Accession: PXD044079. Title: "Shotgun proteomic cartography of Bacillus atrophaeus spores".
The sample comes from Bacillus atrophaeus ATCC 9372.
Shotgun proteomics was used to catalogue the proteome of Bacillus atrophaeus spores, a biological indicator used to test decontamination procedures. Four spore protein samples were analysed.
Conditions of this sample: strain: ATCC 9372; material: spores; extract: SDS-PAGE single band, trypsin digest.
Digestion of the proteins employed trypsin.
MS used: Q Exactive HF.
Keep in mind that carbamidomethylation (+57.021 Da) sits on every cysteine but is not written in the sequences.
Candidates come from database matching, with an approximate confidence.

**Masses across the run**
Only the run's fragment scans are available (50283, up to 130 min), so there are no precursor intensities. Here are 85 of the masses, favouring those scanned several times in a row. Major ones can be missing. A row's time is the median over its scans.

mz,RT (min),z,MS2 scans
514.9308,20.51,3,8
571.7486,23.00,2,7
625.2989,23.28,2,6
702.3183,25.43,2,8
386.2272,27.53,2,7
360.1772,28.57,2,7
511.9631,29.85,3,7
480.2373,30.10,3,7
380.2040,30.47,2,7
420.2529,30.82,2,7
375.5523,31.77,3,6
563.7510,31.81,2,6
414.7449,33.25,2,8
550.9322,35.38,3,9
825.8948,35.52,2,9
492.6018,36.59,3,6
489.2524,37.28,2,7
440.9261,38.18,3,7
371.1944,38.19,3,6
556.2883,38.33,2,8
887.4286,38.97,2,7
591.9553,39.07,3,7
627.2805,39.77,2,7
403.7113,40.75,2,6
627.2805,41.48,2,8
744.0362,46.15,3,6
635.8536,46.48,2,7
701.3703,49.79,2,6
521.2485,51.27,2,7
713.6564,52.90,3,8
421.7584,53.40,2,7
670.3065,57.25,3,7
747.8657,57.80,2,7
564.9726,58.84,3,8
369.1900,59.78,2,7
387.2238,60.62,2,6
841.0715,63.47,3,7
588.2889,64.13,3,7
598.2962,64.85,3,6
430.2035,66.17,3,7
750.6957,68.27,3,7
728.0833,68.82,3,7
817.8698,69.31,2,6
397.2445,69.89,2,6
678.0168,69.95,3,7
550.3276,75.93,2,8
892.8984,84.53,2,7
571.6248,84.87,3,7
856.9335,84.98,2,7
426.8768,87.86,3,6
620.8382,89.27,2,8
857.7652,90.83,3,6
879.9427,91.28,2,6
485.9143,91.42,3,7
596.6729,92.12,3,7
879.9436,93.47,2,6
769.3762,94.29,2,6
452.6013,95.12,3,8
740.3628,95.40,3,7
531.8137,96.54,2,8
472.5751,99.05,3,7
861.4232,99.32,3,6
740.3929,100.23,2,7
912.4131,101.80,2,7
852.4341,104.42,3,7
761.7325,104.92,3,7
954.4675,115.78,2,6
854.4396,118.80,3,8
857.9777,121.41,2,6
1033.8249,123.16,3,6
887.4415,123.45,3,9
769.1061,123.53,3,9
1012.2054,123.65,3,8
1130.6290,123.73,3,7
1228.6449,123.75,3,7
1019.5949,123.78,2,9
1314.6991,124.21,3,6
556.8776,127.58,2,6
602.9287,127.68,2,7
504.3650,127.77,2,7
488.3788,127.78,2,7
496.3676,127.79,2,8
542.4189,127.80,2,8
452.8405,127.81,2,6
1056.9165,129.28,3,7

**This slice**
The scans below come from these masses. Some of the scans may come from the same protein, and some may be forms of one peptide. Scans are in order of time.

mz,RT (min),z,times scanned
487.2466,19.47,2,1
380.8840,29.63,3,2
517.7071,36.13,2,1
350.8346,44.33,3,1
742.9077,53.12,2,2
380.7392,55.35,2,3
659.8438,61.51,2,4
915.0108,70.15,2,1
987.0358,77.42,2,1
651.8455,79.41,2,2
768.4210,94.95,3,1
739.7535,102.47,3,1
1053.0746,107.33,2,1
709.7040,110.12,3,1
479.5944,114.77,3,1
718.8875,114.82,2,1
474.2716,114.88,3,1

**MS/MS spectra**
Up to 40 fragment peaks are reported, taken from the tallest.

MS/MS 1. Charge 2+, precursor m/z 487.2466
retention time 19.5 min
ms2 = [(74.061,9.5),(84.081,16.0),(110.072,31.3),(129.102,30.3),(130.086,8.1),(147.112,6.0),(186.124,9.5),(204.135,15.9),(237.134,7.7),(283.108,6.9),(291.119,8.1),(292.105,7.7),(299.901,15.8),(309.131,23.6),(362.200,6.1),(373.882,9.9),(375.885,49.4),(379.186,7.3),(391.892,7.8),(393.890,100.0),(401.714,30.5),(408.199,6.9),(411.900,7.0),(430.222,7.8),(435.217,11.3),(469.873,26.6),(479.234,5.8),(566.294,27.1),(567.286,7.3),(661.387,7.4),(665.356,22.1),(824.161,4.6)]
Best candidate: NGHVGFGTGK (confidence 99%)
Protein: Small ribosomal subunit protein uS5 (rpsE, A0ABM5M3T8)
Assigned peaks:
110.072: immonium H
401.714: y8²⁺
129.102: y1-H2O
566.294: y6
309.131: b3
665.356: y7
84.081: immonium K-NH3
204.135: y2
74.061: immonium T
186.124: y2-H2O
130.086: y1-NH3
291.119: b3-H2O
430.222: y9²⁺
292.105: b3-NH3
408.199: b4
362.200: y4
147.112: y1

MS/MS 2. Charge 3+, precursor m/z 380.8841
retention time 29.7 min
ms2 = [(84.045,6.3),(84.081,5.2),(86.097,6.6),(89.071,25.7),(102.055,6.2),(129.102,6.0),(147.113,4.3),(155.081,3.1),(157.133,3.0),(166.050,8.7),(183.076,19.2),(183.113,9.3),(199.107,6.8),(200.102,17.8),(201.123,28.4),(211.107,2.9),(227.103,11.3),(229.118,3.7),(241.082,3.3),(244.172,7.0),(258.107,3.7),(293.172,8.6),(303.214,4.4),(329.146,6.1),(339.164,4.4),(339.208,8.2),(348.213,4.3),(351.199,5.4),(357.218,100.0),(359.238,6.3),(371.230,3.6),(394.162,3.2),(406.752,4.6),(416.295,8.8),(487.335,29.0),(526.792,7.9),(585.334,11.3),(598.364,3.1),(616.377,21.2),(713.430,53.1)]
Best candidate: AQEVPEAIRK (confidence 99%)
Protein: Small ribosomal subunit protein uS5 (rpsE, A0ABM5M3T8)
Assigned peaks:
357.218: y6²⁺
713.430: y6
487.335: y4
201.123: int. EV-CO
616.377: y5
183.076: b2-NH3
200.102: b2
227.103: int. PE
416.295: y3
526.792: y9-NH3²⁺
244.172: y4²⁺
199.107: int. PE-CO
86.097: immonium L/I
84.045: immonium E-H2O
102.055: immonium E
329.146: b3
129.102: y1-H2O
84.081: immonium K-NH3
406.752: y7²⁺
303.214: y2
147.113: y1
348.213: y6-H2O²⁺
229.118: int. EV
258.107: int. QE
598.364: y5-H2O
211.107: int. EV-H2O

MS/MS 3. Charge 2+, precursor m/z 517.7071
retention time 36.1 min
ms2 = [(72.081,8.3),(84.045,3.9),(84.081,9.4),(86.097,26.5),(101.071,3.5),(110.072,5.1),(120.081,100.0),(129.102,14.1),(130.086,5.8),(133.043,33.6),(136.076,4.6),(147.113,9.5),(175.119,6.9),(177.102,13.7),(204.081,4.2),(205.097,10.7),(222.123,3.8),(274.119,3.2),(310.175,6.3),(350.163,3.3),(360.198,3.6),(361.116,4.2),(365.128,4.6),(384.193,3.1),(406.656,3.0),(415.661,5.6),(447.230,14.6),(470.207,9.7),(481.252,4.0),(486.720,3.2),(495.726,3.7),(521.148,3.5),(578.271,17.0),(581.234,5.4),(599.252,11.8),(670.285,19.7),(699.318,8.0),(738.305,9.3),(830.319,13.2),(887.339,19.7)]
Best candidate: FGCAECYK (confidence 99%)
Protein: Activator of protein kinase McsB (BATR1942_19030, A0ABM5M3F7)
Assigned peaks:
120.081: immonium F
133.043: immonium C(cam)
670.285: y5
887.339: y7
129.102: y1-H2O
177.102: a2
830.319: y6
599.252: y4
205.097: b2
470.207: y3
147.113: y1
84.081: immonium K-NH3
310.175: y2
130.086: y1-NH3
415.661: y6²⁺
581.234: y4-H2O
365.128: b3
136.076: immonium Y
361.116: int. CAE
84.045: immonium E-H2O
521.148: int. CAEC
406.656: y6-H2O²⁺

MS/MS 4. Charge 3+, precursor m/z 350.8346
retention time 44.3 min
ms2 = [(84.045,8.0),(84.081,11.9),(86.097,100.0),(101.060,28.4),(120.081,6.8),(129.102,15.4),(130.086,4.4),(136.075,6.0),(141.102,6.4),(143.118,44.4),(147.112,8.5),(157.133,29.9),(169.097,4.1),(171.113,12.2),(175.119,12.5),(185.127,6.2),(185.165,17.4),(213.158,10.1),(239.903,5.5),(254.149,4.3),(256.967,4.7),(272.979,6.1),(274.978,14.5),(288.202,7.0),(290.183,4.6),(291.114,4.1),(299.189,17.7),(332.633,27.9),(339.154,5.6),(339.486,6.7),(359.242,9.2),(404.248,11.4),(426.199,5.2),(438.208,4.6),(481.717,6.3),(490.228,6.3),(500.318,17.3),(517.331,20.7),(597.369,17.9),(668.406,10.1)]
Best candidate: AQEVPEAIR with a calcium ion in place of two protons (+37.947 Da); the site is not settled (confidence 65%)
Protein: Small ribosomal subunit protein uS5 (rpsE, A0ABM5M3T8), if the peptide is right
Assigned peaks:
86.097: immonium L/I
175.119: y1
359.242: y3
84.045: immonium E-H2O
288.202: y2
481.717: y8-NH3²⁺
490.228: y8²⁺
426.199: y7²⁺

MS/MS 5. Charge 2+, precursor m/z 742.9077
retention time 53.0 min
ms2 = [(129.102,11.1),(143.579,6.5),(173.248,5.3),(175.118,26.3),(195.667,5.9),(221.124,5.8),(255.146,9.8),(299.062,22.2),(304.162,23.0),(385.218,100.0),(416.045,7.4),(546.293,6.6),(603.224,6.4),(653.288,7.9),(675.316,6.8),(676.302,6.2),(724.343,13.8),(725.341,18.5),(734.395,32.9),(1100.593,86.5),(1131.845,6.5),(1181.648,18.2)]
Best candidate: RIDPSKLELEER (confidence 90%)
Protein: Small ribosomal subunit protein uS5 (rpsE, A0ABM5M3T8)
Assigned peaks:
385.218: b3
1100.593: y9
734.395: precursor-NH3²⁺
175.118: y1
304.162: y2
1181.648: b10
546.293: y4

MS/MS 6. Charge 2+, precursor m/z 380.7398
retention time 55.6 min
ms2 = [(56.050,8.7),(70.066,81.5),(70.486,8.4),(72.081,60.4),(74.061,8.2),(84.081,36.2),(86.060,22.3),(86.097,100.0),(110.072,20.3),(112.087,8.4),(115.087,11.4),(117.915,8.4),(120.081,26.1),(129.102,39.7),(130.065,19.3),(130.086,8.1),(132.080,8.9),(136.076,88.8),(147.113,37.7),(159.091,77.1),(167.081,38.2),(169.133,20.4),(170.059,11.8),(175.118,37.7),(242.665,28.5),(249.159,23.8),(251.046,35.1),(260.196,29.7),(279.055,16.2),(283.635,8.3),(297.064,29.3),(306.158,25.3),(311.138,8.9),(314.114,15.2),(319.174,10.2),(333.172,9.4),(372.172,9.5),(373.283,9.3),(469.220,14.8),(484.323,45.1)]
Best candidate: none found

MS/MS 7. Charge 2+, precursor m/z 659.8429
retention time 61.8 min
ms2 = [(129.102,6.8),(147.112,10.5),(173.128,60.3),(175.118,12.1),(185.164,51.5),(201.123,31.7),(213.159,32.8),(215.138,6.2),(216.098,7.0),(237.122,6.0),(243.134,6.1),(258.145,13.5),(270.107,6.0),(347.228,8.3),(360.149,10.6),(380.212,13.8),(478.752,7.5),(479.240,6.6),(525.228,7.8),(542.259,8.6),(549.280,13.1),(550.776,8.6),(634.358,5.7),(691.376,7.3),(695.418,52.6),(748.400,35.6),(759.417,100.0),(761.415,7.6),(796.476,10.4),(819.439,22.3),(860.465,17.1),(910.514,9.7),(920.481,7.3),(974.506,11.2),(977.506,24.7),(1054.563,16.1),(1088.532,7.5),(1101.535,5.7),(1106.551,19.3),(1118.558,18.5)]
Best candidate: SLGSNTPINM[Oxidation]IR (confidence 99%)
Protein: Small ribosomal subunit protein uS5 (rpsE, A0ABM5M3T8)
Assigned peaks:
759.417: y6
173.128: a2
695.418: y6-CH4SO
201.123: b2
1118.558: y10
860.465: y7
1054.563: y10-CH4SO
380.212: y6²⁺
258.145: b3
549.280: y4
175.118: y1
974.506: y8
360.149: int. GSNT
910.514: y8-CH4SO
542.259: b6-H2O
550.776: y10-H2O²⁺
478.752: y8-H2O²⁺
216.098: int. NT
479.240: y8-NH3²⁺
1101.535: y10-NH3

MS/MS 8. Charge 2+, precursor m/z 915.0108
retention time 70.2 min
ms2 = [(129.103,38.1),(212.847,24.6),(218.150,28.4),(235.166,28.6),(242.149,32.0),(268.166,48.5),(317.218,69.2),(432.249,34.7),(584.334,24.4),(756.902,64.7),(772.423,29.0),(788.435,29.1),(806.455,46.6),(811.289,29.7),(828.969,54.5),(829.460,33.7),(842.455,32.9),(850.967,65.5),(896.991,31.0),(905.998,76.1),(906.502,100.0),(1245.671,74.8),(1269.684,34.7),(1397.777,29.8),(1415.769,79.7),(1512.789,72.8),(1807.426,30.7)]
Best candidate: ATLQGLSELKRAEDVAK (confidence 99%)
Protein: Small ribosomal subunit protein uS5 (rpsE, A0ABM5M3T8)
Assigned peaks:
906.502: precursor-NH3²⁺
1415.769: y13
905.998: precursor-H2O²⁺
1245.671: y11
1512.789: b14
317.218: y3
756.902: b14²⁺
828.969: y15²⁺
268.166: b3-H2O
806.455: b15²⁺
129.103: y1-H2O
432.249: y4
242.149: int. LQ
1397.777: b13
788.435: y7
772.423: y14²⁺
218.150: y2
584.334: b6

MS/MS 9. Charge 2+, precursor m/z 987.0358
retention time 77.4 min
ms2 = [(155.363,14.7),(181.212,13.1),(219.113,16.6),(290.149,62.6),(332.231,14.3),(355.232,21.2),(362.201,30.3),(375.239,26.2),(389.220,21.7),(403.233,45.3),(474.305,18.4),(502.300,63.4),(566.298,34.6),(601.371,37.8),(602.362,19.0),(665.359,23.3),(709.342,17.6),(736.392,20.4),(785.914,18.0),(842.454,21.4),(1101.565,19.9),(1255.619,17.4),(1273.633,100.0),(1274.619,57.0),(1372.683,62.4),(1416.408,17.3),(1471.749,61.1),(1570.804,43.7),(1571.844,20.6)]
Relative to scan 1, the neutral mass is about 999.58 Da heavier. Shared peaks include that scan's y4, y6 and y7.
Best candidate: FAALVVVGDKNGHVGFGTGK (confidence 99%)
Protein: Small ribosomal subunit protein uS5 (rpsE, A0ABM5M3T8)
Assigned peaks:
1273.633: y13
502.300: b5
290.149: b3
1372.683: y14
1471.749: y15
403.233: b4
1570.804: y16
601.371: b6
566.298: y6
362.201: y4
375.239: a4
665.359: y7
842.454: y17²⁺
355.232: int. AALV
736.392: y15²⁺
1101.565: y11
474.305: a5
785.914: y16²⁺
1255.619: y13-H2O
219.113: b2

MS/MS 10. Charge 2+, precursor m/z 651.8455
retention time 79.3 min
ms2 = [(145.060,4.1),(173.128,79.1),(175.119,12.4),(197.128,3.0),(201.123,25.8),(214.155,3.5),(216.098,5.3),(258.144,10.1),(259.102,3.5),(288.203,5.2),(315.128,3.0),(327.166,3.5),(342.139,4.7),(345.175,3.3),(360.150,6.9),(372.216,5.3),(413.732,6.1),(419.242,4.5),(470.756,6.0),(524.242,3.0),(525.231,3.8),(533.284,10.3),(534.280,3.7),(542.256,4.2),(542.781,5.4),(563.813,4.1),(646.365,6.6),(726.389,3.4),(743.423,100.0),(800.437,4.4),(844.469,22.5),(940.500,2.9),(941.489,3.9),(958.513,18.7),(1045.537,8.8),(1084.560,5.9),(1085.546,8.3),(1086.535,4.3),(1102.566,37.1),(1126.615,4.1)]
Relative to scan 7, this peptide measures about 15.99 Da lighter. The peaks in common include that scan's b2, b3 and y1. Shifted by that mass, divided by the ion's charge: scan 7's y4 to 533.284, y6 to 743.423, y6²⁺ to 372.216, y7 to 844.469, y8 to 958.513.
Best candidate: SLGSNTPINMIR (confidence 99%)
Protein: Small ribosomal subunit protein uS5 (rpsE, A0ABM5M3T8)
Assigned peaks:
743.423: y6
173.128: a2
1102.566: y10
201.123: b2
844.469: y7
958.513: y8
175.119: y1
533.284: y4
258.144: b3
1045.537: y9
1085.546: y10-NH3
360.150: int. GSNT
646.365: y5
413.732: y7-H2O²⁺
470.756: y8-H2O²⁺
1084.560: y10-H2O
542.781: y10-H2O²⁺
372.216: y6²⁺
216.098: int. NT
288.203: y2
419.242: y3
542.256: b6-H2O
145.060: int. GS
941.489: y8-NH3
327.166: b4-H2O
259.102: int. GSN
726.389: y6-NH3
345.175: b4
940.500: y8-H2O

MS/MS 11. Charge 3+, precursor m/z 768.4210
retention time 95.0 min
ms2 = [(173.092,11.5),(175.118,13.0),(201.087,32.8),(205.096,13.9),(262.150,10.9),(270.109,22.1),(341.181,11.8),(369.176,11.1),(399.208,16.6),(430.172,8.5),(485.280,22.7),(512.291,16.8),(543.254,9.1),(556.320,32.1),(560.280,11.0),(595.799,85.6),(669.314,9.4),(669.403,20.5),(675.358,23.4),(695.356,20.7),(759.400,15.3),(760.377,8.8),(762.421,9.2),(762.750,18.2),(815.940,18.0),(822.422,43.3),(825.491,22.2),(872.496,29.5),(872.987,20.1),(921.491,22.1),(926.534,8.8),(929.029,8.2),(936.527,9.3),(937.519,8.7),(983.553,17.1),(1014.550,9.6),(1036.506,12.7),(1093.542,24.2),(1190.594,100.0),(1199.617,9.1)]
Best candidate: FGAGNILLKPASEGTGVIAGGPVR with a sodium ion in place of a proton (+21.982 Da); the site is not settled (confidence 90%)
Protein: Small ribosomal subunit protein uS5 (rpsE, A0ABM5M3T8)
Assigned peaks:
556.320: y6
872.496: y18²⁺
485.280: y5
825.491: y9
695.356: y15²⁺
669.403: y7
762.750: precursor-NH3³⁺
815.940: y17²⁺
983.553: y11
759.400: y16²⁺
205.096: b2
175.118: y1
560.280: b6
1014.550: y21²⁺
762.421: precursor-H2O³⁺
543.254: b6-NH3
926.534: y10
430.172: b5-NH3
929.029: y19²⁺

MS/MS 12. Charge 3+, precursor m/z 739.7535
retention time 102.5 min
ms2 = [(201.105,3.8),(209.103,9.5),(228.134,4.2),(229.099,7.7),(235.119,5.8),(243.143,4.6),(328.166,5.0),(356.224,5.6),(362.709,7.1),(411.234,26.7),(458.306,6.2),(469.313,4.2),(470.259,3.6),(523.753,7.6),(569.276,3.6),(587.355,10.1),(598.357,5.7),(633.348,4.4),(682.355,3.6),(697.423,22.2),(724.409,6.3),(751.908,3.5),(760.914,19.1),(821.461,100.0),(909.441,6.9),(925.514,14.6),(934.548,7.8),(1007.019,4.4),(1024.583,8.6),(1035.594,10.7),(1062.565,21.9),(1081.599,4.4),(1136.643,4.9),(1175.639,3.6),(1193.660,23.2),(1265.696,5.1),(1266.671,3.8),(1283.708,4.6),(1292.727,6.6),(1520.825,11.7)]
Best candidate: KNLIEVPMVGTTIPHEIIGR (confidence 99%)
Protein: Small ribosomal subunit protein uS5 (rpsE, A0ABM5M3T8)
Assigned peaks:
821.461: y7
411.234: y7²⁺
1193.660: y11
697.423: b6
760.914: y14²⁺
925.514: b8
1520.825: y14
1035.594: y9
587.355: y5
1024.583: b9
934.548: y8
229.099: int. PM
362.709: y6²⁺
1292.727: y12
724.409: y6
458.306: y4
235.119: int. PH
598.357: b5
356.224: b3
1265.696: b12-H2O
328.166: int. VPM
1136.643: y10
1283.708: b12
243.143: b2
633.348: b12-H2O²⁺
1081.599: b10
228.134: int. NL
469.313: b4
201.105: int. PM-CO
1266.671: b12-NH3
1175.639: y11-H2O
470.259: int. NLIE
751.908: y14-H2O²⁺

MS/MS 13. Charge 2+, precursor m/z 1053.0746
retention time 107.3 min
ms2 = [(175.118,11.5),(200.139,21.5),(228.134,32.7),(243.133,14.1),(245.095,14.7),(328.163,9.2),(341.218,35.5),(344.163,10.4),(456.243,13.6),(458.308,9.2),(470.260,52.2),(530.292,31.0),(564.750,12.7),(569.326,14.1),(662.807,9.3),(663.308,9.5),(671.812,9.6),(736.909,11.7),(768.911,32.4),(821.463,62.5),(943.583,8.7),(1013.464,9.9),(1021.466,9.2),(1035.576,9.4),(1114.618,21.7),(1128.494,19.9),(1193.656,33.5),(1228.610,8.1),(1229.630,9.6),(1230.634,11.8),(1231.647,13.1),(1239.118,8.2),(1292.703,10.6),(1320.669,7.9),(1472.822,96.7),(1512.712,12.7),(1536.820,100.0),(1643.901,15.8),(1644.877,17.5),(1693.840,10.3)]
Relative to scan 12, the neutral mass is about 112.10 Da lighter. Shared peaks include scan 12's y4, y7, y9 and y11.
Best candidate: NLIEVPM[Oxidation]VGTTIPHEIIGR (confidence 99%)
Protein: Small ribosomal subunit protein uS5 (rpsE, A0ABM5M3T8)
Assigned peaks:
1536.820: y14
1472.822: y14-CH4SO
821.463: y7
470.260: b4
341.218: b3
1193.656: y11
228.134: b2
768.911: y14²⁺
200.139: a2
245.095: int. PM[Oxidation]
243.133: int. IE
569.326: b5
736.909: y14-CH4SO²⁺
175.118: y1
344.163: int. VPM[Oxidation]
1035.576: y9
458.308: y4

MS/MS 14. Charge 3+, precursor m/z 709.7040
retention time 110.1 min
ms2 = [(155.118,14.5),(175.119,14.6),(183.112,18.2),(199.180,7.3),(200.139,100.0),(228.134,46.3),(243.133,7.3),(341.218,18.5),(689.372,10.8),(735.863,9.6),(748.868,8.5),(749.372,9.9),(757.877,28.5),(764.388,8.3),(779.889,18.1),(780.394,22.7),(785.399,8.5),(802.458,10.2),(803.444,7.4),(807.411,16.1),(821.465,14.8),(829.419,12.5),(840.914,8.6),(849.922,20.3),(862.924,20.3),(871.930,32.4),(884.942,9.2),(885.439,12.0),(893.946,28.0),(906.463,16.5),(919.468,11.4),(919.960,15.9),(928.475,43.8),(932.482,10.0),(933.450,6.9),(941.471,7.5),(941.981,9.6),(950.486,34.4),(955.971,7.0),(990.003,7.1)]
Best candidate: no reliable match

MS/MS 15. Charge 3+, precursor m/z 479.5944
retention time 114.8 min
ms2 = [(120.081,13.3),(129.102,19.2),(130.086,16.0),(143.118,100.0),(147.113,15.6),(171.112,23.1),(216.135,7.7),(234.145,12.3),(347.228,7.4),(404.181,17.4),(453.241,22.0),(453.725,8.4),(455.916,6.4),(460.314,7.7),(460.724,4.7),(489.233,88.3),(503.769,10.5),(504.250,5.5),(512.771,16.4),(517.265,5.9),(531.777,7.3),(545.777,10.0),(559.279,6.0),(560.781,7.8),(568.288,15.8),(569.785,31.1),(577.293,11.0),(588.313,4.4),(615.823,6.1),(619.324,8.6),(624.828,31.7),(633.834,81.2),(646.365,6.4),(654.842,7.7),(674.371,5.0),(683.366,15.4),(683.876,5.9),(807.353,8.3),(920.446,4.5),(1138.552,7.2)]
Best candidate: AVLELAGVADILSK, carrying a calcium ion in place of two protons (+37.947 Da) at an undetermined site (confidence 90%)
Protein: Small ribosomal subunit protein uS5 (rpsE, A0ABM5M3T8)
Assigned peaks:
143.118: a2
633.834: y12²⁺
624.828: y12-H2O²⁺
171.112: b2
129.102: y1-H2O
512.771: y10²⁺
130.086: y1-NH3
568.288: y11-H2O²⁺
147.113: y1
683.366: y13²⁺
234.145: y2
577.293: y11²⁺
503.769: y10-H2O²⁺
216.135: y2-H2O
460.314: y4
347.228: y3
455.916: y13³⁺

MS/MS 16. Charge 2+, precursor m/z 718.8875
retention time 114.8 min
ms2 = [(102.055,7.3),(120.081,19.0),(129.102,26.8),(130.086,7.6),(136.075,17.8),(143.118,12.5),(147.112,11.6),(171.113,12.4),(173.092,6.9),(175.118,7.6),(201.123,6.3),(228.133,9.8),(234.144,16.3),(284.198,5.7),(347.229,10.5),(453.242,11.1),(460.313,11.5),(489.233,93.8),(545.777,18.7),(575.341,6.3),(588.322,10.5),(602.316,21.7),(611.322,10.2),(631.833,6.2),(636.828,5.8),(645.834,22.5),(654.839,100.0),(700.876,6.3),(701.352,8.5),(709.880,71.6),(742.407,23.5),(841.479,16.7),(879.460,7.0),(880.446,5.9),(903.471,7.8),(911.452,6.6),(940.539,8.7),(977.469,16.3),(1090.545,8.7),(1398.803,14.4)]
Same neutral mass as scan 15, in a different charge state and at about the same time. Shared peaks include scan 15's b2, y1, y2, y3 and y4.
Best candidate: AVLELAGVADILSK with a calcium ion in place of two protons (+37.947 Da) (unlocalised) (confidence 90%)
Protein: Small ribosomal subunit protein uS5 (rpsE, A0ABM5M3T8)
Assigned peaks:
709.880: precursor-H2O²⁺
129.102: y1-H2O
234.144: y2
977.469: b10
143.118: a2
171.113: b2
147.112: y1
460.313: y4
347.229: y3
228.133: int. AGV
1090.545: b11
130.086: y1-NH3
102.055: immonium E
911.452: y9
284.198: b3

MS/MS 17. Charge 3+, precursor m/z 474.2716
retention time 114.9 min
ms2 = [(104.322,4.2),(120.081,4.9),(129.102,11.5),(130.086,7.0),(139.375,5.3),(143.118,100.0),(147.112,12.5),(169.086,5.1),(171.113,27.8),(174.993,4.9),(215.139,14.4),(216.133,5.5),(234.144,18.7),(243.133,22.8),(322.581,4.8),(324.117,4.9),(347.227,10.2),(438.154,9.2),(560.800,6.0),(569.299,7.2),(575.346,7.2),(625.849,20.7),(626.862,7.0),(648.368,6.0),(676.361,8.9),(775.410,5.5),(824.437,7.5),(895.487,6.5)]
Best candidate: unassigned

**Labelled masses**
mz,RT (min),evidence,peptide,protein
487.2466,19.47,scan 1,NGHVGFGTGK,rpsE
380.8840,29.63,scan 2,AQEVPEAIRK,rpsE
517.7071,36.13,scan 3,FGCAECYK,Activator of protein kinase McsB (A0ABM5M3F7)
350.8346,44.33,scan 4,"AQEVPEAIR and a calcium ion in place of two protons (+37.947 Da), position not fixed by the fragments (uncertain)","rpsE, if the peptide is right"
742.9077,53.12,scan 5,RIDPSKLELEER,rpsE
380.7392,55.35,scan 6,unknown,-
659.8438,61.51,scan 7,SLGSNTPINM[Oxidation]IR,rpsE
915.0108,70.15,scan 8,ATLQGLSELKRAEDVAK,rpsE
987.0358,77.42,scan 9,FAALVVVGDKNGHVGFGTGK,rpsE
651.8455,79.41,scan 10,SLGSNTPINMIR,rpsE
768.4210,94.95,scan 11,FGAGNILLKPASEGTGVIAGGPVR with a sodium ion in place of a proton (+21.982 Da) (unlocalised),rpsE
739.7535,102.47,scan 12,KNLIEVPMVGTTIPHEIIGR,rpsE
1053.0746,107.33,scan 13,NLIEVPM[Oxidation]VGTTIPHEIIGR,rpsE
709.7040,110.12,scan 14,unknown,-
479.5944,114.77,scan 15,AVLELAGVADILSK with a calcium ion in place of two protons (+37.947 Da) (unlocalised),rpsE
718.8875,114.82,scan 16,"AVLELAGVADILSK plus a calcium ion in place of two protons (+37.947 Da), site not determined",rpsE
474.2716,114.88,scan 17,unknown,-

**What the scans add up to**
- Scans 1, 2, 5, 7, 8, 9, 10, 11, 12, 13, 15 and 16: 10 peptides of Small ribosomal subunit protein uS5 (rpsE, A0ABM5M3T8). These scans cover residues 3-14, 33-62 and 69-155 of its 166 residues. Scan 4 may belong here too.